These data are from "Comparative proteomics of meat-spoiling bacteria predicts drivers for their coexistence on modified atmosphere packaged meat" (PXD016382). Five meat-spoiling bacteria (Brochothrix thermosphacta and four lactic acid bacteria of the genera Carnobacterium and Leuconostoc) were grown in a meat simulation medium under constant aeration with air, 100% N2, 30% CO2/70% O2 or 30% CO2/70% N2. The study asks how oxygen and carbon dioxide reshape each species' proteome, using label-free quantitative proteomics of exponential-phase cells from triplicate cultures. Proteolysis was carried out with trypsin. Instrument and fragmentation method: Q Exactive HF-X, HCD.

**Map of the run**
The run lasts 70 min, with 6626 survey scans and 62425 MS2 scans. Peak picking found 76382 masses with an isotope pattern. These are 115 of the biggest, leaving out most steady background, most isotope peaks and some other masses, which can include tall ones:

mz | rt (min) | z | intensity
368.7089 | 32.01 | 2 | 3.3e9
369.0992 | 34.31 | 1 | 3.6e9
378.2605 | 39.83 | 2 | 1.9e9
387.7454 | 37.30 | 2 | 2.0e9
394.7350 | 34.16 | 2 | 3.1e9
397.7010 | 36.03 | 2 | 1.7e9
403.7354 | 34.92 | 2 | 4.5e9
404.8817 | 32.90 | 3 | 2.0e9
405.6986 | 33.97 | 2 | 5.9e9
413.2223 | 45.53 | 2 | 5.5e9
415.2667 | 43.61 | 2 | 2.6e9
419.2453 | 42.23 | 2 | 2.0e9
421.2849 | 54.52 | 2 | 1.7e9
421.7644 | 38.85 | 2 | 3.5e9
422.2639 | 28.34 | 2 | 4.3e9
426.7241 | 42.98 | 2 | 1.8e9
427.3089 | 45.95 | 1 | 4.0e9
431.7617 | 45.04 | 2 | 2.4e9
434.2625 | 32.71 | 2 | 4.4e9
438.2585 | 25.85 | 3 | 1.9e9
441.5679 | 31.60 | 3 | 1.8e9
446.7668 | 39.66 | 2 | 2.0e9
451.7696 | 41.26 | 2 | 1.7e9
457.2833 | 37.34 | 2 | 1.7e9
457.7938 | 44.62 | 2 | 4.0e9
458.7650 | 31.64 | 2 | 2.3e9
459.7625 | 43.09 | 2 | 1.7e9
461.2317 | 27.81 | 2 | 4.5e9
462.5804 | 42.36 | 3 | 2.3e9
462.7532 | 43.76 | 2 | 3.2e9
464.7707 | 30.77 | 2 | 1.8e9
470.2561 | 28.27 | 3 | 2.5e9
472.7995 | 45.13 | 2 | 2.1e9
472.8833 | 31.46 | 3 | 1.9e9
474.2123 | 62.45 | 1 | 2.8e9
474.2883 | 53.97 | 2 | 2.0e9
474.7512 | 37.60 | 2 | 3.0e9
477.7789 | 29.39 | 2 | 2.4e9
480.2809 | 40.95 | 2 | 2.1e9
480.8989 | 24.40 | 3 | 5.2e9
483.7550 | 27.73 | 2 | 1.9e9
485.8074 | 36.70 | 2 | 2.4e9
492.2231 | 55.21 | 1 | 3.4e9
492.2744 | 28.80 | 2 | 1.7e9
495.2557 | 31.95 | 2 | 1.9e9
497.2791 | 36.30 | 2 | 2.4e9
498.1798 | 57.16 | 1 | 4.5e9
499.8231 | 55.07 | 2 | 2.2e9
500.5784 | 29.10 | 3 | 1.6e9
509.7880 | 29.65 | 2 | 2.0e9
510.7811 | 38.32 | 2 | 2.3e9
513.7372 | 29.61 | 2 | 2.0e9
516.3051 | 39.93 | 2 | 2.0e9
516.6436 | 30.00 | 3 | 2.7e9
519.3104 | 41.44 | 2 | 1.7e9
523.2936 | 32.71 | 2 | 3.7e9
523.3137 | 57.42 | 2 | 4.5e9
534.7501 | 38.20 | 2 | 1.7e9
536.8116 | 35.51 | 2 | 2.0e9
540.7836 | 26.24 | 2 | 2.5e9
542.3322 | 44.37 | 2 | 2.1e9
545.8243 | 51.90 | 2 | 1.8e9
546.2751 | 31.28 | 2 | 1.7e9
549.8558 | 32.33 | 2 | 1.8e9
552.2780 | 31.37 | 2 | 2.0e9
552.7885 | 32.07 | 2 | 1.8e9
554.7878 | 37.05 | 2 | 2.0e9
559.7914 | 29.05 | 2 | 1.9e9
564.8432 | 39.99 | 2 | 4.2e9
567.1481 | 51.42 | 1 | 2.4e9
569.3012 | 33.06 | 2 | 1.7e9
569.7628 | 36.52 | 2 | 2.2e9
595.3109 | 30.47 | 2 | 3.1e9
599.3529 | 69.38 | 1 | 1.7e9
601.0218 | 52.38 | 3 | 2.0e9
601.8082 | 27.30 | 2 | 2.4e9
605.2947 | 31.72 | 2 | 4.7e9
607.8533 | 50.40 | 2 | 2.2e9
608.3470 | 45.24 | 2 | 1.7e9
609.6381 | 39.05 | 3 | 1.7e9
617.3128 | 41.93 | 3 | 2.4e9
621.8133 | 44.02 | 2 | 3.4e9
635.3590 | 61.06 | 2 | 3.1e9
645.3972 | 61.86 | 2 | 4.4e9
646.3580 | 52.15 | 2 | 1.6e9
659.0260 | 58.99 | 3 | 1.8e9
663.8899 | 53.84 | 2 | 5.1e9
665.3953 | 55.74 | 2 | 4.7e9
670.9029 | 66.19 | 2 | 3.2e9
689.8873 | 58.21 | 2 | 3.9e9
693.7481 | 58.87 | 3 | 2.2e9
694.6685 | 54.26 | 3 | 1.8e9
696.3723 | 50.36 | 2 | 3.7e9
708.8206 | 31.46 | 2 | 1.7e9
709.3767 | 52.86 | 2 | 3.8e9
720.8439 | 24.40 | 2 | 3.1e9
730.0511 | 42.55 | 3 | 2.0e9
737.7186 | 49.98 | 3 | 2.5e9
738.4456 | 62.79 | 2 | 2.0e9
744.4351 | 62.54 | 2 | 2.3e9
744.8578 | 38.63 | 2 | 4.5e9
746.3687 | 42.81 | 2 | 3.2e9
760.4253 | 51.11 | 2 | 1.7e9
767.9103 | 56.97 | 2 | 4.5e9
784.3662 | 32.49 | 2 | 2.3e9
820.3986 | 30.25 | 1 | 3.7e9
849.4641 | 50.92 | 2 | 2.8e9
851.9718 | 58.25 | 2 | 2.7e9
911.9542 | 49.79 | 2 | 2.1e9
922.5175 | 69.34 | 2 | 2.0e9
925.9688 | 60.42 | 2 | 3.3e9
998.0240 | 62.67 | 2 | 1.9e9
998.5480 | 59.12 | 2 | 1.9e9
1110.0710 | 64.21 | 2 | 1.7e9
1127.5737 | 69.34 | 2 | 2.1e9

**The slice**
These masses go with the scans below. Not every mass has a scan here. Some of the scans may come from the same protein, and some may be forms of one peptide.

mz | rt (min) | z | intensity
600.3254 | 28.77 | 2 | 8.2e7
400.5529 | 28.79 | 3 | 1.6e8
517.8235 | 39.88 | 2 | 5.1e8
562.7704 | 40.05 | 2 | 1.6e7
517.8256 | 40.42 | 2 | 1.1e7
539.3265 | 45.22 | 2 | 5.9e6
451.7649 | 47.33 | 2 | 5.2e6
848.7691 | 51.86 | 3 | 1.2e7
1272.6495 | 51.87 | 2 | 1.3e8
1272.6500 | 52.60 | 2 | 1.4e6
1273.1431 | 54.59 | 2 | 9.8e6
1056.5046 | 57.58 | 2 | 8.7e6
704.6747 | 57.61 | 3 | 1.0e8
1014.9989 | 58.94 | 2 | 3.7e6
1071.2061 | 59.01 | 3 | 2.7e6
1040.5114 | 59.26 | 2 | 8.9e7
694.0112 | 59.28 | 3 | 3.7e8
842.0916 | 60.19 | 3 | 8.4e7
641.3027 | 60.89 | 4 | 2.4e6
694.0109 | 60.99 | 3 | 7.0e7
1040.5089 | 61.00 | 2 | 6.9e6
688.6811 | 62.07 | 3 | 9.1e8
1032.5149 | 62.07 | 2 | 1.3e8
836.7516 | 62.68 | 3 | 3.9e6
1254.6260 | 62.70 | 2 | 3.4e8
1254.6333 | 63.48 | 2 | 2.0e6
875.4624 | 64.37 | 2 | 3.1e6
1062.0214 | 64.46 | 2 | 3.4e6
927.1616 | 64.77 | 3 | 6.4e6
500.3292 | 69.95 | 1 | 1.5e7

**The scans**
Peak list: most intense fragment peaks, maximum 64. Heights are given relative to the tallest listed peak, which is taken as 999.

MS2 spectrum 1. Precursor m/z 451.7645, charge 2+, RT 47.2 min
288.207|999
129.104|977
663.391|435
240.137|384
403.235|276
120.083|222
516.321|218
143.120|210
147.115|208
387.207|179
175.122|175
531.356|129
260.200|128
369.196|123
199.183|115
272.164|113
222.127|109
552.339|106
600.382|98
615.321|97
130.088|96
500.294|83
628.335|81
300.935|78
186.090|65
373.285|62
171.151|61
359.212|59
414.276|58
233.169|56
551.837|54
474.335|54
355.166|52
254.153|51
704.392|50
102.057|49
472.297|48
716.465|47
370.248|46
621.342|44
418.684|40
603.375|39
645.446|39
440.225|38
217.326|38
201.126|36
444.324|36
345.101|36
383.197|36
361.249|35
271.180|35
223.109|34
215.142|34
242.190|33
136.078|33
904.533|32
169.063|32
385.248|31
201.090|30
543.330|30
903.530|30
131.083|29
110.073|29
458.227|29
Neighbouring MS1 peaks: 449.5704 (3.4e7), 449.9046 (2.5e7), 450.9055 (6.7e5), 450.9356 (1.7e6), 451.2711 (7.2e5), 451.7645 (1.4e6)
Annotated peaks:
  175.122 y1
  288.207 y2
  403.235 y3
  516.321 y4
  663.391 y5
  240.137 b2
  387.207 b3
  500.294 b4
  615.321 b5
  271.180 y2-NH3
  222.127 b2-H2O
  223.109 b2-NH3
  369.196 b3-H2O
  359.212 a3
  472.297 a4
  120.083 imm(F)
Plausible peptides:
1) [-17.0265]-QKFLDIR (confident)
Source protein: Aldehyde-alcohol dehydrogenase (adhE, A0AAW9JXB7)

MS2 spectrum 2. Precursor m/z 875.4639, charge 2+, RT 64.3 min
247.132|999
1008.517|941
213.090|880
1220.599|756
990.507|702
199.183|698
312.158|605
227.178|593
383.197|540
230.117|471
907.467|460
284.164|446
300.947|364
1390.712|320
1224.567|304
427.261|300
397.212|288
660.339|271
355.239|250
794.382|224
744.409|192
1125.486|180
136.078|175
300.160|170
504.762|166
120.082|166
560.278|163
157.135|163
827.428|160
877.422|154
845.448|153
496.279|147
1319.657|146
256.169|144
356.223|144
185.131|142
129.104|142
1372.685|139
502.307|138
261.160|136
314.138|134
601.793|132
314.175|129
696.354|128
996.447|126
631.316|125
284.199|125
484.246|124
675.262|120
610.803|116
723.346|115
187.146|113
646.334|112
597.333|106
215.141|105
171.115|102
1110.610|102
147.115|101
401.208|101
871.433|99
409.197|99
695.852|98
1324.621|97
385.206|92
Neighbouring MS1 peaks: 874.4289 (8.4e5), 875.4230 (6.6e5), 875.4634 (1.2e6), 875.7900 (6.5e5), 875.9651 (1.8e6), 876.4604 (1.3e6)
Annotated peaks:
  247.132 y2
  560.278 b5
  723.346 b6
  794.382 b7
  907.467 b8
  1008.517 b9
  1220.599 b11
  1319.657 b12
  1390.712 b13
  990.507 b9-H2O
  1372.685 b13-H2O
  284.199 internal VAI
  300.160 internal LAD
  312.158 internal PDV
  314.138 internal TPD
  383.197 internal PDVA
  397.212 internal PLAD
  496.279 internal PDVAI
  631.316 internal PLADYA
  136.078 imm(Y)
Plausible peptides:
1) YPLADYALTPDVAIID (fairly confident)
2) PYLADYALTPDVAIID (doubtful)
Source protein: Aldehyde-alcohol dehydrogenase (adhE, A0AAW9JXB7)

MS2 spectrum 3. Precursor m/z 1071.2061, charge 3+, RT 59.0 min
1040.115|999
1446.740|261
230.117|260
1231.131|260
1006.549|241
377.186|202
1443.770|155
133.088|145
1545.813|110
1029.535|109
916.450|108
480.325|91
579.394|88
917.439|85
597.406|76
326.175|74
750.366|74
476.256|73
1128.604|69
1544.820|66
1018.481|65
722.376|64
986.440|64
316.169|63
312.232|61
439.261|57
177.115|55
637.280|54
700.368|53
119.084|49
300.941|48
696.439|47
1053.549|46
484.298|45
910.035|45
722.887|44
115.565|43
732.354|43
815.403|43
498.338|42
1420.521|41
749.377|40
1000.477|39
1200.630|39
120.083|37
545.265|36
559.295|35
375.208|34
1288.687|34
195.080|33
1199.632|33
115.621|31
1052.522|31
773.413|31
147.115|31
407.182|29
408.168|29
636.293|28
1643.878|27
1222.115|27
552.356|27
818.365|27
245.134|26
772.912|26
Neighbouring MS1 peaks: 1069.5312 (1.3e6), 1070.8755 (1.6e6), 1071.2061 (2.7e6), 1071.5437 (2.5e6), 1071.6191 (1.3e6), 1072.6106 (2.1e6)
Annotated peaks:
  147.115 y1
  484.298 y4
  700.368 y6
  815.403 y7
  916.450 y8
  1029.535 y9
  1128.604 y10
  1199.632 y11
  1443.770 y13
  1544.820 y14
  772.912 y14^2+
  1643.878 y15
  1231.131 y24^2+
  230.117 b2
  377.186 b3
  476.256 b4
  636.293 b5
  749.377 b6
  1222.115 y24-H2O^2+
  732.354 b6-NH3
  316.169 internal PFA
  375.208 internal QFV
  407.182 internal FVC[+57.0215]
  545.265 internal PTTSGT
  120.083 imm(F)
  773.413 y14^2+ 13C
  1200.630 y11 13C
  1545.813 y14 13C
Plausible peptides:
1) TQFVC[+57.0215]IPTTSGTGSEVTPFAVITDSETHVK isolated at M+2 (confident)
Source protein: Aldehyde-alcohol dehydrogenase (adhE, A0AAW9JXB7)

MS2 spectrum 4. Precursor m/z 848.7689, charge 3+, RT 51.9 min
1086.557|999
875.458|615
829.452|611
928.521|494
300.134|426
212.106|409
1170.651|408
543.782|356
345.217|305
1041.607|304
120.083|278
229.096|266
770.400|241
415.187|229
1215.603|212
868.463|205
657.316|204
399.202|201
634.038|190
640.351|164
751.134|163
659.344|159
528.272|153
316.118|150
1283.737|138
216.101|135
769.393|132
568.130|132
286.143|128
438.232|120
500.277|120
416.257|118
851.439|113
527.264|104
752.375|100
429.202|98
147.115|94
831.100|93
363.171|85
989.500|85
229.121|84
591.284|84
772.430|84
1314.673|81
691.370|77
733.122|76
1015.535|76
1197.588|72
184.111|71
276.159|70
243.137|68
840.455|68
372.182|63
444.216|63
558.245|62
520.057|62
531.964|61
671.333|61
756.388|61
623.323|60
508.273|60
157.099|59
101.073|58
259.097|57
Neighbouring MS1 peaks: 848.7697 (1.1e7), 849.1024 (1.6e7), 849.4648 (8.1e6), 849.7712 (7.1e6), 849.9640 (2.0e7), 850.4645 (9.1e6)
Annotated peaks:
  147.115 y1
  276.159 y2
  691.370 y6
  875.458 y8
  438.232 y8^2+
  989.500 y9
  1086.557 y10
  543.782 y10^2+
  1215.603 y11
  1314.673 y12
  229.096 b2
  300.134 b3
  399.202 b4
  527.264 b5
  640.351 b6
  769.393 b7
  868.463 b8
  1015.535 b9
  1197.588 y11-H2O
  623.323 b6-NH3
  851.439 b8-NH3
  184.111 internal PN-CO
  212.106 internal PN
  216.101 internal SQ
  229.121 internal EV
  243.137 internal IE
  363.171 internal FSQ
  444.216 internal SQVE
  101.073 imm(Q)
  120.083 imm(F)
Plausible peptides:
1) NNAVQIEVFSQVEPNPSTNTVEK (confident)
Source protein: Aldehyde-alcohol dehydrogenase (adhE, A0AAW9JXB7)
Probable co-eluting peptide: VGEEIEIVGINEAPTK (2+), giving b2 157.099, b3 286.143, y3 345.217, b4 415.187, y4 416.257, b5 528.272, b6 657.316, y6 659.344, b7 770.400, y7 772.430, y8 829.452, y9 928.521, y10 1041.607, y11 1170.651, y12 1283.737

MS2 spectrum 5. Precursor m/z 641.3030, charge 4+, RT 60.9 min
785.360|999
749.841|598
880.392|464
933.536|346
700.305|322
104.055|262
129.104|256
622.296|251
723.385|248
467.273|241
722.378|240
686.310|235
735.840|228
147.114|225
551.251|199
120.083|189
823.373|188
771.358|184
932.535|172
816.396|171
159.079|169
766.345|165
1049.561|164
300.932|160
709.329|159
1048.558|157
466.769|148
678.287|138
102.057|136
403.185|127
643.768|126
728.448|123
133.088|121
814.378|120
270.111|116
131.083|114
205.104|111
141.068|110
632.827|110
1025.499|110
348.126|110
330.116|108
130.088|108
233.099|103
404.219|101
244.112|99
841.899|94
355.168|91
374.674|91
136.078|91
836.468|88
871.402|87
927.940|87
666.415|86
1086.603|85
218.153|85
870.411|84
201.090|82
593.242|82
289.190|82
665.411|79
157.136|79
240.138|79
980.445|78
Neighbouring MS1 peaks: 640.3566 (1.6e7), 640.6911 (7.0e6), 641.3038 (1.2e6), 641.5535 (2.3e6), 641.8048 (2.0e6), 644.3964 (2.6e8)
Annotated peaks:
  147.114 y1
  218.153 y2
  289.190 y3
  404.219 y4
  551.251 y5
  622.296 y6
  709.329 y7
  355.168 y7^2+
  766.345 y8
  823.373 y9
  880.392 y10
  814.378 y17^2+
  871.402 y18^2+
  980.445 y20^2+
  159.079 b2
  129.104 y1-H2O
  130.088 y1-NH3
  374.674 y8-H2O^2+
  403.185 y9-H2O^2+
  816.396 y10-CH4SO
  141.068 b2-H2O
  270.111 b3-H2O
  131.083 a2
  102.057 imm(E)
  104.055 imm(M)
  120.083 imm(F)
Plausible peptides:
1) GTEAMLAFNPDTIVALGGGSAM[+15.9949]DAAK with a calcium ion in place of two protons (+37.947 Da) (unlocalised) (fairly confident)
Source protein: Aldehyde-alcohol dehydrogenase (adhE, A0AAW9JXB7)

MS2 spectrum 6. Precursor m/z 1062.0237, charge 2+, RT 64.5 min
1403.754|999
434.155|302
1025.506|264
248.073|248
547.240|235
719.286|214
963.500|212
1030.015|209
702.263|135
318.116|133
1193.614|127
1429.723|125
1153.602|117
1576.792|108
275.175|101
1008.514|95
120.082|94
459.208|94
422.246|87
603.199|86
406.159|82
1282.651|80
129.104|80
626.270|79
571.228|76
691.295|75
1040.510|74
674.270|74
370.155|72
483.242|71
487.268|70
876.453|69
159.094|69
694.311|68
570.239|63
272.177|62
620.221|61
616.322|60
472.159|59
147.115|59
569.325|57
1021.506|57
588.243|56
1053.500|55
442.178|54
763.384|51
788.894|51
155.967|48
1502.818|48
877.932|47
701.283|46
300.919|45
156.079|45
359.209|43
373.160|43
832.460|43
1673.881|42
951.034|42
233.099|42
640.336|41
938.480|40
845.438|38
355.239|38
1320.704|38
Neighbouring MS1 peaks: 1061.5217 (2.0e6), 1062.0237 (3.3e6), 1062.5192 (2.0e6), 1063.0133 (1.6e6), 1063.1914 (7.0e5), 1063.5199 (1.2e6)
Annotated peaks:
  147.115 y1
  275.175 y3
  422.246 y4
  1025.506 y9
  1153.602 y10
  1282.651 y11
  1429.723 y12
  1576.792 y13
  788.894 y13^2+
  845.438 y14^2+
  938.480 y15^2+
  248.073 b2
  434.155 b3
  547.240 b4
  694.311 b5
  129.104 y1-H2O
  370.155 b3-CH4SO
  483.242 b4-CH4SO
  406.159 a3
  1030.015 precursor-CH4SO^2+
  1053.500 precursor-NH3^2+
  120.082 imm(F)
  159.094 imm(W)
Plausible peptides:
1) [+43.0058]-GM[+15.9949]WLFFEKPETEFFGAK (fairly confident)
Source protein: Aldehyde-alcohol dehydrogenase (adhE, A0AAW9JXB7)

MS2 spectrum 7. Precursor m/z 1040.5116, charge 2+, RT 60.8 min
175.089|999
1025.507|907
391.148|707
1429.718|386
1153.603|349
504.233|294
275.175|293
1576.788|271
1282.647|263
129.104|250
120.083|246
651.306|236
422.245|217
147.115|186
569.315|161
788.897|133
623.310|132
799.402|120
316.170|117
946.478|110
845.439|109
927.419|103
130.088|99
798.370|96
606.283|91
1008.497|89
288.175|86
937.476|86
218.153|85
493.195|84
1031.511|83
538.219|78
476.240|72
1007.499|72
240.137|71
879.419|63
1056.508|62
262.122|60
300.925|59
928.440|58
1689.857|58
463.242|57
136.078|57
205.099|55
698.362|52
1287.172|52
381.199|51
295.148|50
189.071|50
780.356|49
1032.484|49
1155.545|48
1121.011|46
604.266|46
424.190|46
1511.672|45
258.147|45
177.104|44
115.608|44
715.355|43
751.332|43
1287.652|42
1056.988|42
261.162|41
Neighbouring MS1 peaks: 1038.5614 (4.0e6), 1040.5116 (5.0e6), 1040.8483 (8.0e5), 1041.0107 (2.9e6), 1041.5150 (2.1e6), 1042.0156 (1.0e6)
Against scan 6, this peptide measures about 43.02 Da lighter. Recurring here: that scan's y4, y9, y10, y11, y12, y13, y13^2+ and y14^2+.
Annotated peaks:
  147.115 y1
  218.153 y2
  275.175 y3
  422.245 y4
  569.315 y5
  698.362 y6
  799.402 y7
  1025.507 y9
  1153.603 y10
  1282.647 y11
  1429.718 y12
  1576.788 y13
  788.897 y13^2+
  845.439 y14^2+
  391.148 b3
  504.233 b4
  651.306 b5
  798.370 b6
  927.419 b7
  129.104 y1-H2O
  130.088 y1-NH3
  258.147 y3-NH3
  1007.499 y9-H2O
  476.240 a4
  623.310 a5
  1031.511 precursor-H2O^2+
  177.104 internal FG-CO
  205.099 internal FG
  261.162 internal LF
  295.148 internal FF
  424.190 internal FFE
  604.266 internal PETEF
  120.083 imm(F)
  1008.497 y9-H2O 13C
Plausible peptides:
1) GM[+15.9949]WLFFEKPETEFFGAK (leaning)
2) GMW[+15.9949]LFFEKPETEFFGAK (doubtful)
Source protein: Aldehyde-alcohol dehydrogenase (adhE, A0AAW9JXB7)

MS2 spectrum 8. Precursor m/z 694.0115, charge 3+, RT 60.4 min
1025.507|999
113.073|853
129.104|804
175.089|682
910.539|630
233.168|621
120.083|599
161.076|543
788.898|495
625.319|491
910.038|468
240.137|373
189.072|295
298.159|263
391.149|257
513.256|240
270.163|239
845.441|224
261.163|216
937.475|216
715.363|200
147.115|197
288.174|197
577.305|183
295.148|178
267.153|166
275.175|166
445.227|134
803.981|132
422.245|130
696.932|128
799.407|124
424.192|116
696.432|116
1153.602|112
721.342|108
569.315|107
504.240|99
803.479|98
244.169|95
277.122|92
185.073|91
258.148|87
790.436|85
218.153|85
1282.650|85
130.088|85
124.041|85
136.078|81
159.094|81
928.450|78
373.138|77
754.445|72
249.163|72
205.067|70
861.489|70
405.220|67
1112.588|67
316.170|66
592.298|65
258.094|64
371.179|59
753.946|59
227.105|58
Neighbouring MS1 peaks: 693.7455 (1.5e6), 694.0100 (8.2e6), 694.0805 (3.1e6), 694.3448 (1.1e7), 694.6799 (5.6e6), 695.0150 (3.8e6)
Compared with scan 6, this peptide measures about 43.02 Da lighter. The peaks in common include scan 6's y1, y3, y4, y9, y10, y11, y13^2+ and y14^2+.
Annotated peaks:
  147.115 y1
  218.153 y2
  275.175 y3
  422.245 y4
  569.315 y5
  799.407 y7
  928.450 y8
  1025.507 y9
  513.256 y9^2+
  1153.602 y10
  577.305 y10^2+
  1282.650 y11
  715.363 y12^2+
  788.898 y13^2+
  845.441 y14^2+
  205.067 b2
  391.149 b3
  129.104 y1-H2O
  130.088 y1-NH3
  258.148 y3-NH3
  405.220 y4-NH3
  373.138 b3-H2O
  424.192 internal FFE
  120.083 imm(F)
  159.094 imm(W)
Plausible peptides:
1) GM[+15.9949]WLFFEKPETEFFGAK (confident)
Source protein: Aldehyde-alcohol dehydrogenase (adhE, A0AAW9JXB7)

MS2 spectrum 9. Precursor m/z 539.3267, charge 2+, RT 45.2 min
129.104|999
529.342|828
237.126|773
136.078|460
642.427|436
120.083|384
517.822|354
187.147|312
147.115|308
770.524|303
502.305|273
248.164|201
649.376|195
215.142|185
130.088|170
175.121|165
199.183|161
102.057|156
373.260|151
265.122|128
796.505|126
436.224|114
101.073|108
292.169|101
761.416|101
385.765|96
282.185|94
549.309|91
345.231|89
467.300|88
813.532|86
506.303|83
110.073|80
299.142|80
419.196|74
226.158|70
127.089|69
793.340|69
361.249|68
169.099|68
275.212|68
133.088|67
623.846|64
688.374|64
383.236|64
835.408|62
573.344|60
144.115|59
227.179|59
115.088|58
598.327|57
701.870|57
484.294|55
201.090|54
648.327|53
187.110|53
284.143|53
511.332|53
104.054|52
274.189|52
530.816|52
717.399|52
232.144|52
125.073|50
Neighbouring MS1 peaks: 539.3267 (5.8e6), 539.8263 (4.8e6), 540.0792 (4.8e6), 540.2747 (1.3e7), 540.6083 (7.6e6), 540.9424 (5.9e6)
Annotated peaks:
  147.115 y1
  248.164 y2
  361.249 y3
  529.342 y5
  642.427 y6
  770.524 y7
  385.765 y7^2+
  467.300 y8^2+
  436.224 b3
  549.309 b4
  717.399 b6
  129.104 y1-H2O
  130.088 y1-NH3
  511.332 y5-H2O
  419.196 b3-NH3
  530.816 precursor-NH3^2+
  282.185 internal IPA
  383.236 internal PALT
  502.305 internal YKIP
  136.078 imm(Y)
Plausible peptides:
1) [+43.0058]-TYKIPALTK (fairly confident)
Source protein: Aldehyde-alcohol dehydrogenase (adhE, A0AAW9JXB7)

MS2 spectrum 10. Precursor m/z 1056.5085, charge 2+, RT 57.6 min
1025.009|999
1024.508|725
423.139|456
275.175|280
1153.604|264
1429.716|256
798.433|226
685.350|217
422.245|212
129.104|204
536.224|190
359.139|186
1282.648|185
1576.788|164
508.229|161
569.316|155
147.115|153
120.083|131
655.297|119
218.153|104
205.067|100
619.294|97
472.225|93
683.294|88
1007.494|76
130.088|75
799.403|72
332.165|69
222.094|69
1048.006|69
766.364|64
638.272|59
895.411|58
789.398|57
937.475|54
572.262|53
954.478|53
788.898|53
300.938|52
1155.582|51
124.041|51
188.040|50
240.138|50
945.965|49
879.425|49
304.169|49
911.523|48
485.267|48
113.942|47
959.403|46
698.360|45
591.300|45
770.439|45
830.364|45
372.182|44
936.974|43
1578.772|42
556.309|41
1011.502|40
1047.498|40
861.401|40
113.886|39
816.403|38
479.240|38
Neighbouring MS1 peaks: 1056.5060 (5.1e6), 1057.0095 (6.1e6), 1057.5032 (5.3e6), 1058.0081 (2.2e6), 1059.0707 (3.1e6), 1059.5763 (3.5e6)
Compared with scan 8, the neutral mass is about 31.99 Da heavier. The peaks in common include that scan's y2, y3, y4, y5, y7, y10, y11 and y13^2+. Moved by the same mass: that scan's b3 to 423.139.
Annotated peaks:
  147.115 y1
  218.153 y2
  275.175 y3
  422.245 y4
  569.316 y5
  698.360 y6
  799.403 y7
  1153.604 y10
  1282.648 y11
  1429.716 y12
  1576.788 y13
  788.898 y13^2+
  954.478 y15^2+
  205.067 b2
  423.139 b3
  536.224 b4
  683.294 b5
  830.364 b6
  959.403 b7
  129.104 y1-H2O
  130.088 y1-NH3
  1007.494 y9-H2O
  945.965 y15-NH3^2+
  359.139 b3-CH4SO
  472.225 b4-CH4SO
  619.294 b5-CH4SO
  766.364 b6-CH4SO
  895.411 b7-CH4SO
  508.229 a4
  655.297 a5
  1024.508 precursor-CH4SO^2+
  1047.498 precursor-H2O^2+
  304.169 internal W[+31.9898]L-CO
  332.165 internal W[+31.9898]L
  120.083 imm(F)
  789.398 y13^2+ 13C
  1025.009 precursor-CH4SO^2+ 13C
  1048.006 precursor-H2O^2+ 13C
Plausible peptides:
1) GM[+15.9949]W[+31.9898]LFFEKPETEFFGAK (fairly confident)
Source protein: Aldehyde-alcohol dehydrogenase (adhE, A0AAW9JXB7)

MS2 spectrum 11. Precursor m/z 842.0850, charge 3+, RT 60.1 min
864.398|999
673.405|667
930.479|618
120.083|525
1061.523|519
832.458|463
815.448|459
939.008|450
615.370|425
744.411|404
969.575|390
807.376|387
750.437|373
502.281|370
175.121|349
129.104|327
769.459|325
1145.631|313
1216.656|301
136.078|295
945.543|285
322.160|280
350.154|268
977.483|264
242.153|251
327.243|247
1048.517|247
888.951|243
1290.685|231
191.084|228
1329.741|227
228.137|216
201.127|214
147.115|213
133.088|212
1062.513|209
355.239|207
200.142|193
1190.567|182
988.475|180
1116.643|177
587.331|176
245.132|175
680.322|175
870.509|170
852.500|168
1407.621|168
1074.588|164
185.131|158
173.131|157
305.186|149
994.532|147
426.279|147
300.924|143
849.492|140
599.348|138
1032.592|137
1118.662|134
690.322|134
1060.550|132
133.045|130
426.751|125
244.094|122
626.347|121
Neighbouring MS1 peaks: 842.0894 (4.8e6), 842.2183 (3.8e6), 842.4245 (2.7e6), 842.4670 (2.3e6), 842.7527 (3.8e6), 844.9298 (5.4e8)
Annotated peaks:
  175.121 y1
  502.281 y4
  615.370 y5
  744.411 y6
  815.448 y7
  930.479 y8
  1061.523 y9
  1190.567 y10
  1407.621 y12
  599.348 b5
  769.459 b7
  870.509 b8
  969.575 b9
  1116.643 b10
  587.331 b11^2+
  852.500 b8-H2O
  426.751 b8-H2O^2+
  120.083 imm(F)
  133.045 imm(C(cam))
Plausible peptides:
1) KEIIDGITVFGC[+57.0215]EMDAELNNVR isolated at M+1 (fairly confident)
Source protein: Acetate kinase (ackA, A0AAW9K028)
Probable co-eluting peptide: LAGILAAELGEDVTLAK (2+), giving y1 147.115, b2 185.131, b3 242.153, b4 355.239, y8 832.458, y9 945.543, y10 1074.588, y12 1216.656, y13 1329.741

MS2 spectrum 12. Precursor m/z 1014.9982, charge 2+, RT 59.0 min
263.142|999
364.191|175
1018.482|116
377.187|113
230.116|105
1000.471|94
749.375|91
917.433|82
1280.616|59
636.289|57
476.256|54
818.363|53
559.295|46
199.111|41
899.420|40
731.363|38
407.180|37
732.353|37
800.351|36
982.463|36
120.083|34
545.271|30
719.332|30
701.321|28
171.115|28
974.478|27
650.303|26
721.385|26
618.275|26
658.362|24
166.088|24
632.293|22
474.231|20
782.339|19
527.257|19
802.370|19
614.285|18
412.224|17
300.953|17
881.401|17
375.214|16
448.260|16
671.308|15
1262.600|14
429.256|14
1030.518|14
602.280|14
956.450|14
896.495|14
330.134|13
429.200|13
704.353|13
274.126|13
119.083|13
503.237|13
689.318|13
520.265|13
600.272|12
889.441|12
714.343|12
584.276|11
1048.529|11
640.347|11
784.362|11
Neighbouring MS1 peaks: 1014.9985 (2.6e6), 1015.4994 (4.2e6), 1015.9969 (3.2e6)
Annotated peaks:
  166.088 y1
  263.142 y2
  364.191 y3
  1280.616 y13
  230.116 b2
  377.187 b3
  476.256 b4
  636.289 b5
  749.375 b6
  1048.529 b9
  1262.600 y13-H2O
  618.275 b5-H2O
  731.363 b6-H2O
  732.353 b6-NH3
  1030.518 b9-H2O
  448.260 a4
  171.115 internal PT-CO
  199.111 internal PT
  274.126 internal C[+57.0215]I
  407.180 internal FVC[+57.0215]
  520.265 internal FVC[+57.0215]I
  120.083 imm(F)
Plausible peptides:
1) TQFVC[+57.0215]IPTTSGTGSEVTPF (confident)
Source protein: Aldehyde-alcohol dehydrogenase (adhE, A0AAW9JXB7)

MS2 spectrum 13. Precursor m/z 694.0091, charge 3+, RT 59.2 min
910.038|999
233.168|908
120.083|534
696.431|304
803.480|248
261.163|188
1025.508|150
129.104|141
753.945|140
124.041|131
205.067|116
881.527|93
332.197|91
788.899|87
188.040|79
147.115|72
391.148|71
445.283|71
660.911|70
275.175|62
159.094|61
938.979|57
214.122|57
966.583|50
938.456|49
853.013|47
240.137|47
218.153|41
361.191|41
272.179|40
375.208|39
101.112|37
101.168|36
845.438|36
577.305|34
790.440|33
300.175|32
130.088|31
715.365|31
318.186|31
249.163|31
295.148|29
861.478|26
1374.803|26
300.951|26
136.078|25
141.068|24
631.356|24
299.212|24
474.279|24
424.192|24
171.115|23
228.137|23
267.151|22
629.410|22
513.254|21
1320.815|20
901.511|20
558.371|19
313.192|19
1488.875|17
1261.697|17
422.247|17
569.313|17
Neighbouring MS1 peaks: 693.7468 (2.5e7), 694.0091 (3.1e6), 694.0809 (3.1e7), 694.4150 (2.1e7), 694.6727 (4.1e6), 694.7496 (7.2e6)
The same precursor as scan 8. The peaks in common include scan 8's y4, y5, y9, y9^2+, y10^2+, y12^2+, y13^2+ and y14^2+.
Annotated peaks:
  147.115 y1
  218.153 y2
  275.175 y3
  422.247 y4
  569.313 y5
  1025.508 y9
  513.254 y9^2+
  577.305 y10^2+
  715.365 y12^2+
  788.899 y13^2+
  845.438 y14^2+
  205.067 b2
  391.148 b3
  129.104 y1-H2O
  130.088 y1-NH3
  141.068 b2-CH4SO
  424.192 internal FFE
  120.083 imm(F)
  159.094 imm(W)
Plausible peptides:
1) GM[+15.9949]WLFFEKPETEFFGAK (confident)
Source protein: Aldehyde-alcohol dehydrogenase (adhE, A0AAW9JXB7)
Probable co-eluting peptide: FIGGVVDAPERPLVAILGGAK (3+), giving b2 261.163, b3 318.186, y4 332.197, b4 375.208, y5 445.283, b5 474.279, y6 558.371, y7 629.410, y13 1320.815

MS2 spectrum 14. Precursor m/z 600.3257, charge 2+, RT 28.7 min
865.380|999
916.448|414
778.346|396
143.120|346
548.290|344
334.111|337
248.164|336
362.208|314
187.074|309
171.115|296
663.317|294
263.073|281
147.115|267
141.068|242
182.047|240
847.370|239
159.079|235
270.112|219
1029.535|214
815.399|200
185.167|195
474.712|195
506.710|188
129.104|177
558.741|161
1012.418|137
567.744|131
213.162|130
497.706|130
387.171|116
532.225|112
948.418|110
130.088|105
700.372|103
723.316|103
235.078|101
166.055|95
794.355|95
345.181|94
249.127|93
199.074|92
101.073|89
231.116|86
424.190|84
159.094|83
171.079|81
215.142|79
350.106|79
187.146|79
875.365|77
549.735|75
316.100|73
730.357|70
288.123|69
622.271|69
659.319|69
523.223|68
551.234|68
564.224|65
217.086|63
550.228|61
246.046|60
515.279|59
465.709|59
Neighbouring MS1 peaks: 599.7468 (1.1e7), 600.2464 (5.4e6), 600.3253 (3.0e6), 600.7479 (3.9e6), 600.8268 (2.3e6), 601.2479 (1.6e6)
Annotated peaks:
  147.115 y1
  700.372 y6
  815.399 y7
  916.448 y8
  1029.535 y9
  171.115 b2
  129.104 y1-H2O
  130.088 y1-NH3
  143.120 a2
Plausible peptides:
1) AVITDSETHVK (confident)
Source protein: Aldehyde-alcohol dehydrogenase (adhE, A0AAW9JXB7)

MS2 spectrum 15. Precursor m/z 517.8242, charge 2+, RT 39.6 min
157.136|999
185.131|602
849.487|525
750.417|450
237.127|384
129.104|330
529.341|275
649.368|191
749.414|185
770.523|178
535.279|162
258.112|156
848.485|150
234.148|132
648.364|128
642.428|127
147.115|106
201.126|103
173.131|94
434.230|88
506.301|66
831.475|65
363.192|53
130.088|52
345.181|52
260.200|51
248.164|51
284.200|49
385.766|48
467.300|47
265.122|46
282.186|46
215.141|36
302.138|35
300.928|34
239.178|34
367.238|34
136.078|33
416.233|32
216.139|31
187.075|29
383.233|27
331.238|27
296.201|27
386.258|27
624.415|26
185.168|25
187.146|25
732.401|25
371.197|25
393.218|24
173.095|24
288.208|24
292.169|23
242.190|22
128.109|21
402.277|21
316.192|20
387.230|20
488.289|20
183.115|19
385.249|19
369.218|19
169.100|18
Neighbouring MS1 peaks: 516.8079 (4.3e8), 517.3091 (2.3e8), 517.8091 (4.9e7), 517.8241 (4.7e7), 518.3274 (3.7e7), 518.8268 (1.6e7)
Against scan 9, the neutral mass is about 43.00 Da lighter. Recurring here: that scan's y1, y2, y5, y6, y7, y7^2+ and y8^2+. Moved by the same mass: scan 9's b3 to 393.218, b4 to 506.301.
Annotated peaks:
  147.115 y1
  248.164 y2
  529.341 y5
  642.428 y6
  770.523 y7
  385.766 y7^2+
  467.300 y8^2+
  265.122 b2
  393.218 b3
  506.301 b4
  129.104 y1-H2O
  130.088 y1-NH3
  624.415 y6-H2O
  488.289 b4-H2O
  237.127 a2
  282.186 internal IPA
  383.233 internal PALT
  136.078 imm(Y)
Plausible peptides:
1) TYKIPALTK (confident)
Source protein: Aldehyde-alcohol dehydrogenase (adhE, A0AAW9JXB7)
Probable co-eluting peptide: AIVTLTAESK (2+), giving b2 185.131, y2 234.148, b3 284.200, y3 363.192, b4 385.249, y4 434.230, y5 535.279, y6 648.364, y7 749.414, y8 848.485

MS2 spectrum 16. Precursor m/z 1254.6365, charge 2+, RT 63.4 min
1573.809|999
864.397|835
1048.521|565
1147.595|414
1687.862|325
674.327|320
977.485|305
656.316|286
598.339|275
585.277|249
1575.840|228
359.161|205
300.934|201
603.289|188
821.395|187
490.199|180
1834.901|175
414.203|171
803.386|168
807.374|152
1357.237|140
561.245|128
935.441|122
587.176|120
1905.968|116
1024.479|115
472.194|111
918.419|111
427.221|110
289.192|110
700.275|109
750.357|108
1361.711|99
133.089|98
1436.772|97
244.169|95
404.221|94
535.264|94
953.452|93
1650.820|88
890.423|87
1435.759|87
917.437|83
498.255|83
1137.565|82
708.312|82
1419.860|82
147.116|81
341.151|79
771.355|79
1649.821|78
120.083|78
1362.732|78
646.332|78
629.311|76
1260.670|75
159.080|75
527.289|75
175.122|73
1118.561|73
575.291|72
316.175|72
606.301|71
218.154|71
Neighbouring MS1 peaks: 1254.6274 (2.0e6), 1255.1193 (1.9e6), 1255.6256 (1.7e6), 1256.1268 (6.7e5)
Relative to scan 5, this peptide measures about 53.92 Da lighter. The peaks in common include scan 5's b2, y1, y2, y3 and y4.
Annotated peaks:
  147.116 y1
  218.154 y2
  289.192 y3
  404.221 y4
  535.264 y5
  606.301 y6
  750.357 y8
  807.374 y9
  864.397 y10
  977.485 y11
  1048.521 y12
  1147.595 y13
  1260.670 y14
  1361.711 y15
  1573.809 y17
  1687.862 y18
  1834.901 y19
  1905.968 y20
  159.080 b2
  359.161 b4
  490.199 b5
  603.289 b6
  674.327 b7
  821.395 b8
  935.441 b9
  341.151 b4-H2O
  472.194 b5-H2O
  585.277 b6-H2O
  656.316 b7-H2O
  803.386 b8-H2O
  917.437 b9-H2O
  918.419 b9-NH3
  575.291 a6
  646.332 a7
  316.175 internal AML
  120.083 imm(F)
Plausible peptides:
1) GTEAMLAFNPDTIVALGGGSAMDAAK (fairly confident)
Source protein: Aldehyde-alcohol dehydrogenase (adhE, A0AAW9JXB7)

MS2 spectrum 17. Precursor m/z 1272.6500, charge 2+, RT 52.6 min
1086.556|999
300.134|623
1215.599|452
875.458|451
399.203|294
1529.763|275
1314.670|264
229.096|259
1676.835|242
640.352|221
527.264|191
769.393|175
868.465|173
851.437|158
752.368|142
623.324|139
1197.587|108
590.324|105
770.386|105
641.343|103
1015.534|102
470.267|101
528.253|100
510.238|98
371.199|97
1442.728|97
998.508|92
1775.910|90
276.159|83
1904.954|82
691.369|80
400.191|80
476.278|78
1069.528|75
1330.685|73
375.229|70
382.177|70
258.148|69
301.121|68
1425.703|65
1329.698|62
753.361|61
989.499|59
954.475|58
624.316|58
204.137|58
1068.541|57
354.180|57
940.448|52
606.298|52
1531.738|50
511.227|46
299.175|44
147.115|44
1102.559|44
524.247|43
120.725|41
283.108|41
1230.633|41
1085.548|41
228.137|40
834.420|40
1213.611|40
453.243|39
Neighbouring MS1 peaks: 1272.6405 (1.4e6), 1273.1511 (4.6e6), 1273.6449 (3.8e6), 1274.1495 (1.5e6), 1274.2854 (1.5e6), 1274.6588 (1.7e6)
Same neutral mass as scan 4, in a different charge state. Shared peaks include that scan's y1, y2, y6, y8, y9, y10, y11 and y12.
Annotated peaks:
  147.115 y1
  276.159 y2
  375.229 y3
  476.278 y4
  590.324 y5
  691.369 y6
  875.458 y8
  989.499 y9
  1086.556 y10
  1215.599 y11
  1314.670 y12
  1442.728 y13
  1529.763 y14
  1676.835 y15
  1775.910 y16
  1904.954 y17
  229.096 b2
  300.134 b3
  399.203 b4
  527.264 b5
  640.352 b6
  769.393 b7
  868.465 b8
  1015.534 b9
  1102.559 b10
  1230.633 b11
  1329.698 b12
  258.148 y2-H2O
  1068.541 y10-H2O
  1069.528 y10-NH3
  1197.587 y11-H2O
  1425.703 y13-NH3
  283.108 b3-NH3
  382.177 b4-NH3
  510.238 b5-NH3
  623.324 b6-NH3
  752.368 b7-NH3
  851.437 b8-NH3
  998.508 b9-NH3
  1085.548 b10-NH3
  1213.611 b11-NH3
  228.137 internal VQ
  299.175 internal AVQ
  371.199 internal QIE
  400.191 internal NPST
  470.267 internal VQIE
Plausible peptides:
1) NNAVQIEVFSQVEPNPSTNTVEK (confident)
Source protein: Aldehyde-alcohol dehydrogenase (adhE, A0AAW9JXB7)

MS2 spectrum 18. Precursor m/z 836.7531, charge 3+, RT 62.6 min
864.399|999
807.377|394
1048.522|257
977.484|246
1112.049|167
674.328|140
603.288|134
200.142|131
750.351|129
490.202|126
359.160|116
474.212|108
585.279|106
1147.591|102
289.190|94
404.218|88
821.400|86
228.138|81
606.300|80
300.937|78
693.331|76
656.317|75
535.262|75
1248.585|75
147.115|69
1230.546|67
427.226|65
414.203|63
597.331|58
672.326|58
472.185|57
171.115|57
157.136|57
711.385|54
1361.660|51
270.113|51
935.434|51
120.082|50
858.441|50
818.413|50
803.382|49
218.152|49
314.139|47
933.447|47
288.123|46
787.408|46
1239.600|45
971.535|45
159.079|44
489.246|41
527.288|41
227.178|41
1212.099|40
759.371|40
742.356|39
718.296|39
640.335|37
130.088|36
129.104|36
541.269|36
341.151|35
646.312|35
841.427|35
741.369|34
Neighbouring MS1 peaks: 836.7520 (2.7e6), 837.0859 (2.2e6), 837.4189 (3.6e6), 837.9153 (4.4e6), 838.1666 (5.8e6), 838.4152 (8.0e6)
The same neutral mass as scan 16, at another charge. Shared peaks include that scan's y5, y6, y8, y9, y10, y11, y12 and y13.
Annotated peaks:
  147.115 y1
  218.152 y2
  289.190 y3
  404.218 y4
  535.262 y5
  606.300 y6
  693.331 y7
  750.351 y8
  807.377 y9
  864.399 y10
  977.484 y11
  489.246 y11^2+
  1048.522 y12
  1147.591 y13
  787.408 y17^2+
  159.079 b2
  288.123 b3
  359.160 b4
  490.202 b5
  603.288 b6
  674.328 b7
  821.400 b8
  935.434 b9
  1361.660 b13
  129.104 y1-H2O
  130.088 y1-NH3
  200.142 y2-H2O
  270.113 b3-H2O
  341.151 b4-H2O
  585.279 b6-H2O
  656.317 b7-H2O
  803.382 b8-H2O
  171.115 internal VA
  228.138 internal LGG
  314.139 internal PDT
  427.226 internal PDTI
  597.331 internal PDTIVA
  120.082 imm(F)
Plausible peptides:
1) GTEAMLAFNPDTIVALGGGSAMDAAK (confident)
Source protein: Aldehyde-alcohol dehydrogenase (adhE, A0AAW9JXB7)

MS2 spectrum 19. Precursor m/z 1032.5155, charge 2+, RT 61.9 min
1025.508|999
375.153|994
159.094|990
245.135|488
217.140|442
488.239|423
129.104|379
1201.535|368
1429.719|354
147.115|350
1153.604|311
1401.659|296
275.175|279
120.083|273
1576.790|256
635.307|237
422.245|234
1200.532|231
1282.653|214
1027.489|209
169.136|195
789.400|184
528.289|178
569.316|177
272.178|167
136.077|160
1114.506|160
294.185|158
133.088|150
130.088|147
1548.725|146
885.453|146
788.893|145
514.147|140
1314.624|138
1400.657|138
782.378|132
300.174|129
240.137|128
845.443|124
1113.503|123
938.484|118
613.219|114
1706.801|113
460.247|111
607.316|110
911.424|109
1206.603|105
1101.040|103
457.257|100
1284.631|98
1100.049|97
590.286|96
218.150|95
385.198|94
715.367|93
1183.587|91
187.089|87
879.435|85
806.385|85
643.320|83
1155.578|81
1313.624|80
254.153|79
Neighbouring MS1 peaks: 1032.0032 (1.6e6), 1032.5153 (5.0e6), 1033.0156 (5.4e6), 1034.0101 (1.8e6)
Compared with scan 13, this peptide measures about 15.99 Da lighter. The peaks in common include that scan's y1, y3, y4, y5, y9, y12^2+, y13^2+ and y14^2+. Moved by the same mass: scan 13's b3 to 375.153.
Annotated peaks:
  147.115 y1
  275.175 y3
  422.245 y4
  569.316 y5
  1025.508 y9
  1153.604 y10
  1282.653 y11
  1429.719 y12
  715.367 y12^2+
  1576.790 y13
  788.893 y13^2+
  845.443 y14^2+
  938.484 y15^2+
  375.153 b3
  488.239 b4
  635.307 b5
  782.378 b6
  911.424 b7
  129.104 y1-H2O
  130.088 y1-NH3
  460.247 a4
  607.316 a5
  272.178 internal WL-CO
  300.174 internal WL
  120.083 imm(F)
  159.094 imm(W)
  789.400 y13^2+ 13C
Plausible peptides:
1) GMWLFFEKPETEFFGAK (confident)
Source protein: Aldehyde-alcohol dehydrogenase (adhE, A0AAW9JXB7)

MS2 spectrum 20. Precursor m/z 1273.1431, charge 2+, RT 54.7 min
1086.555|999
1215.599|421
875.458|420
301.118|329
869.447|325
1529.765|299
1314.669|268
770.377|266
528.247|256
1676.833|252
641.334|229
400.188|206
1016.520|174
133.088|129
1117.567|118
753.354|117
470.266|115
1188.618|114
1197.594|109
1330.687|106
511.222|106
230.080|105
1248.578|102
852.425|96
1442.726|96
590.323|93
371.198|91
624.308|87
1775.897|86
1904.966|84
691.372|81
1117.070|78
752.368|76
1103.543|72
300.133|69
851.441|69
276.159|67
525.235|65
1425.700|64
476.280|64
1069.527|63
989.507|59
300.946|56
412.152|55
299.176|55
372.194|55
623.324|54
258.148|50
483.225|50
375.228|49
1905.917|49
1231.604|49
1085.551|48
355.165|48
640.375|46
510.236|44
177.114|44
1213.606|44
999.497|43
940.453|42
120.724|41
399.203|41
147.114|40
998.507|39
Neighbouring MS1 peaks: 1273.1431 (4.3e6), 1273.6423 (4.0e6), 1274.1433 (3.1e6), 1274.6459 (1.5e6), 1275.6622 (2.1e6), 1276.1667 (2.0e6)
Relative to scan 17, this peptide measures about 0.99 Da heavier. The peaks in common include that scan's y9, y10, y11, y12, y13, y14, y15 and y16. Shifted by that mass: scan 17's b2 to 230.080, b3 to 301.118, b4 to 400.188, b5 to 528.247, b6 to 641.334.
Annotated peaks:
  147.114 y1
  276.159 y2
  375.228 y3
  476.280 y4
  590.323 y5
  691.372 y6
  875.458 y8
  989.507 y9
  1086.555 y10
  1215.599 y11
  1314.669 y12
  1442.726 y13
  1529.765 y14
  1676.833 y15
  1775.897 y16
  230.080 b2
  301.118 b3
  400.188 b4
  528.247 b5
  641.334 b6
  770.377 b7
  869.447 b8
  1016.520 b9
  1103.543 b10
  1231.604 b11
  1330.687 b12
  258.148 y2-H2O
  1069.527 y10-NH3
  1197.594 y11-H2O
  1425.700 y13-NH3
  510.236 b5-H2O
  511.222 b5-NH3
  623.324 b6-H2O
  624.308 b6-NH3
  752.368 b7-H2O
  753.354 b7-NH3
  851.441 b8-H2O
  852.425 b8-NH3
  998.507 b9-H2O
  999.497 b9-NH3
  1213.606 b11-H2O
  372.194 a4
  299.176 internal AVQ
  371.198 internal QIE
  470.266 internal VQIE
Plausible peptides:
1) N[+0.9840]NAVQIEVFSQVEPNPSTNTVEK (leaning)
2) NN[+0.9840]AVQIEVFSQVEPNPSTNTVEK (doubtful)
Source protein: Aldehyde-alcohol dehydrogenase (adhE, A0AAW9JXB7)

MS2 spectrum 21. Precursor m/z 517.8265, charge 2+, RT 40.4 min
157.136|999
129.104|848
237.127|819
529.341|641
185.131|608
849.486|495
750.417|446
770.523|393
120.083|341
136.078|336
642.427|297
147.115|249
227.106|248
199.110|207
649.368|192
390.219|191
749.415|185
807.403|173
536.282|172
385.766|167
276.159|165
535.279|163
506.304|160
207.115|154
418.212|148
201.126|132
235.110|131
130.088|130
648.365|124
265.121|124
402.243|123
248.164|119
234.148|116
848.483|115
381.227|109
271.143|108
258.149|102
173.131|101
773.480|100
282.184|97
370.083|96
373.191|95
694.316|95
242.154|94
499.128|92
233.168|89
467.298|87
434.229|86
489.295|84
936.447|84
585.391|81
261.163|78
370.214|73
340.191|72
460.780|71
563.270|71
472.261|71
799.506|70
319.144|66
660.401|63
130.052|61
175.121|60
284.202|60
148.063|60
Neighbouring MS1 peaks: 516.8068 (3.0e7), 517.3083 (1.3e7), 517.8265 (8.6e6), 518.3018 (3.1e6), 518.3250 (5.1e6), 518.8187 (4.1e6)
The same precursor as scan 15. Shared peaks include scan 15's b4, y1, y2, y5, y6, y7, y7^2+ and y8^2+.
Annotated peaks:
  147.115 y1
  248.164 y2
  529.341 y5
  642.427 y6
  770.523 y7
  385.766 y7^2+
  467.298 y8^2+
  265.121 b2
  506.304 b4
  129.104 y1-H2O
  130.088 y1-NH3
  237.127 a2
  282.184 internal IPA
  136.078 imm(Y)
Plausible peptides:
1) TYKIPALTK (fairly confident)
Source protein: Aldehyde-alcohol dehydrogenase (adhE, A0AAW9JXB7)
Probable co-eluting peptide: AIVTLTAESK (2+), giving b2 185.131, y2 234.148, b3 284.202, y4 434.229, y5 535.279, y6 648.365, y7 749.415, y8 848.483

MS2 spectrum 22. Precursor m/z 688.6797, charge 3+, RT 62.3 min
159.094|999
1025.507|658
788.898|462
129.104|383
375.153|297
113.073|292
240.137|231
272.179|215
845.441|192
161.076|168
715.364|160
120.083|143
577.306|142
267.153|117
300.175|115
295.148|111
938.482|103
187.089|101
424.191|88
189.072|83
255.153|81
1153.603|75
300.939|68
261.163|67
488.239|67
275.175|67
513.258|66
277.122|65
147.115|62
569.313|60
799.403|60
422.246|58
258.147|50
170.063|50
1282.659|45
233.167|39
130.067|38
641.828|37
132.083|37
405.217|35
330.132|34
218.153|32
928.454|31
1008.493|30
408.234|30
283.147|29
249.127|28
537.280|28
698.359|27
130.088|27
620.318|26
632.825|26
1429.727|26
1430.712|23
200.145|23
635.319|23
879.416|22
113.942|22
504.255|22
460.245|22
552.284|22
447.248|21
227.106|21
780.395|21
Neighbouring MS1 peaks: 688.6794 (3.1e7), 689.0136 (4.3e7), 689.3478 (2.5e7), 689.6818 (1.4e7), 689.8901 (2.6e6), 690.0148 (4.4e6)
The same neutral mass as scan 19, in a different charge state and at about the same time. Recurring here: scan 19's y9, y10, y11, y12, y12^2+, y13^2+, y14^2+ and y15^2+.
Annotated peaks:
  147.115 y1
  218.153 y2
  275.175 y3
  422.246 y4
  569.313 y5
  698.359 y6
  799.403 y7
  928.454 y8
  1025.507 y9
  513.258 y9^2+
  1153.603 y10
  577.306 y10^2+
  1282.659 y11
  641.828 y11^2+
  1429.727 y12
  715.364 y12^2+
  788.898 y13^2+
  845.441 y14^2+
  938.482 y15^2+
  189.072 b2
  375.153 b3
  488.239 b4
  129.104 y1-H2O
  130.088 y1-NH3
  258.147 y3-NH3
  405.217 y4-NH3
  552.284 y5-NH3
  504.255 y9-H2O^2+
  632.825 y11-H2O^2+
  161.076 a2
  460.245 a4
  227.106 internal PE
  233.167 internal LF-CO
  249.127 internal FE-CO
  261.163 internal LF
  267.153 internal FF-CO
  272.179 internal WL-CO
  277.122 internal FE
  295.148 internal FF
  300.175 internal WL
  408.234 internal LFF
  424.191 internal FFE
  447.248 internal WLF
  537.280 internal LFFE
  120.083 imm(F)
  159.094 imm(W)
Plausible peptides:
1) GMWLFFEKPETEFFGAK (confident)
Source protein: Aldehyde-alcohol dehydrogenase (adhE, A0AAW9JXB7)

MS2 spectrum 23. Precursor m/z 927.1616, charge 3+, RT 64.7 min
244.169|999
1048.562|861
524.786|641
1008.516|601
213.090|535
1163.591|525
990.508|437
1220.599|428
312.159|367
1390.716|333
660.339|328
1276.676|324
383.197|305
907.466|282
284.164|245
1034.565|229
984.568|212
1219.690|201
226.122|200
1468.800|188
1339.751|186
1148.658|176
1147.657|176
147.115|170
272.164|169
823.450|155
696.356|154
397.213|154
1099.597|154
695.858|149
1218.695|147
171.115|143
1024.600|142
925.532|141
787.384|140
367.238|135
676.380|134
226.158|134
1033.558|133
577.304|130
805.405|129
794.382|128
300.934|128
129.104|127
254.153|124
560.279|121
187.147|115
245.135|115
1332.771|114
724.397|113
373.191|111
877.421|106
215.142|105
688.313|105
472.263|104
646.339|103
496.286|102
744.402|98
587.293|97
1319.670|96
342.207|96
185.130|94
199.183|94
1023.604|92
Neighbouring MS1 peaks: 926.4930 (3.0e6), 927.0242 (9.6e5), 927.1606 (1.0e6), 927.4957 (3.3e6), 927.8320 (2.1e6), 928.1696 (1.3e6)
Relative to scan 2, this peptide measures about 1029.55 Da heavier. Shared peaks include that scan's b5, b7, b8, b9, b11, b12 and b13. Moved by the same mass: scan 2's y2 to 1276.676 (y11 here).
Annotated peaks:
  147.115 y1
  244.169 y2
  577.304 y5
  676.380 y6
  823.450 y7
  1048.562 y9
  524.786 y9^2+
  1163.591 y10
  1276.676 y11
  560.279 b5
  794.382 b7
  907.466 b8
  1008.516 b9
  1220.599 b11
  1319.670 b12
  1390.716 b13
  129.104 y1-H2O
  226.158 y2-H2O
  984.568 y9-CH4SO
  1099.597 y10-CH4SO
  990.508 b9-H2O
  171.115 internal VA
  185.130 internal LA
  187.147 internal LT-CO
  213.090 internal PD
  215.142 internal LT
  226.122 internal PQ
  284.164 internal SVP
  312.159 internal PDV
  342.207 internal IID
  373.191 internal PQF
  383.197 internal PDVA
  397.213 internal PLAD
  472.263 internal PQFV
  496.286 internal PDVAI
Plausible peptides:
1) YPLADYALTPDVAIIDPQFVM[+15.9949]SVPK (confident)
Source protein: Aldehyde-alcohol dehydrogenase (adhE, A0AAW9JXB7)

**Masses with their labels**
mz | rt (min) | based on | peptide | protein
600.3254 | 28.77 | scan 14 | AVITDSETHVK | adhE
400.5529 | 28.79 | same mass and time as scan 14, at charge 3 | AVITDSETHVK | adhE
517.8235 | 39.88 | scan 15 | TYKIPALTK | adhE
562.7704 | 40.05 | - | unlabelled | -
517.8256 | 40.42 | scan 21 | TYKIPALTK | adhE
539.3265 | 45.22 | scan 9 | [+43.0058]-TYKIPALTK | adhE
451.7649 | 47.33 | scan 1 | [-17.0265]-QKFLDIR | adhE
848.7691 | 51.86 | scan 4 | NNAVQIEVFSQVEPNPSTNTVEK | adhE
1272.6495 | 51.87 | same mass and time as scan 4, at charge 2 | NNAVQIEVFSQVEPNPSTNTVEK | adhE
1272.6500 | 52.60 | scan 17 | NNAVQIEVFSQVEPNPSTNTVEK | adhE
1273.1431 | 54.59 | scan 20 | N[+0.9840]NAVQIEVFSQVEPNPSTNTVEK (site uncertain) | adhE
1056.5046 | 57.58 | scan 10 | GM[+15.9949]W[+31.9898]LFFEKPETEFFGAK | adhE
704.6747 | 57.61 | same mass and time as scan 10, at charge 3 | GM[+15.9949]W[+31.9898]LFFEKPETEFFGAK | adhE
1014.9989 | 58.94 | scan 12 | TQFVC[+57.0215]IPTTSGTGSEVTPF | adhE
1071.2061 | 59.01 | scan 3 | TQFVC[+57.0215]IPTTSGTGSEVTPFAVITDSETHVK isolated at M+2 | adhE
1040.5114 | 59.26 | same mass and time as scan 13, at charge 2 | GM[+15.9949]WLFFEKPETEFFGAK | adhE
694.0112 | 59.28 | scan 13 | GM[+15.9949]WLFFEKPETEFFGAK | adhE
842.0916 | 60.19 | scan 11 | KEIIDGITVFGC[+57.0215]EMDAELNNVR isolated at M+1 | ackA
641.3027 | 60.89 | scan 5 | GTEAMLAFNPDTIVALGGGSAM[+15.9949]DAAK, carrying a calcium ion in place of two protons (+37.947 Da) at an undetermined site | adhE
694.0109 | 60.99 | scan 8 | GM[+15.9949]WLFFEKPETEFFGAK | adhE
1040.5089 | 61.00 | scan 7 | GM[+15.9949]WLFFEKPETEFFGAK (site uncertain) | adhE
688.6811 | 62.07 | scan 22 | GMWLFFEKPETEFFGAK | adhE
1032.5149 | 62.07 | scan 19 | GMWLFFEKPETEFFGAK | adhE
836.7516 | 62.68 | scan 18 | GTEAMLAFNPDTIVALGGGSAMDAAK | adhE
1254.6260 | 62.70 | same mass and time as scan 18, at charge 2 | GTEAMLAFNPDTIVALGGGSAMDAAK | adhE
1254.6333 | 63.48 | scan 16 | GTEAMLAFNPDTIVALGGGSAMDAAK | adhE
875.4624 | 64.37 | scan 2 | YPLADYALTPDVAIID | adhE
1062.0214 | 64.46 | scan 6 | [+43.0058]-GM[+15.9949]WLFFEKPETEFFGAK | adhE
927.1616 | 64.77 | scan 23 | YPLADYALTPDVAIIDPQFVM[+15.9949]SVPK | adhE
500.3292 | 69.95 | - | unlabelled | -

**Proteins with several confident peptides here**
- Scans 1, 2, 3, 4, 5, 6, 7, 8, 9, 10, 12, 13, 14, 15, 16, 17, 18, 19, 20, 21, 22 and 23: 10 peptides of Aldehyde-alcohol dehydrogenase (adhE, A0AAW9JXB7). These scans cover residues 515-587 and 590-653 of its 869 residues.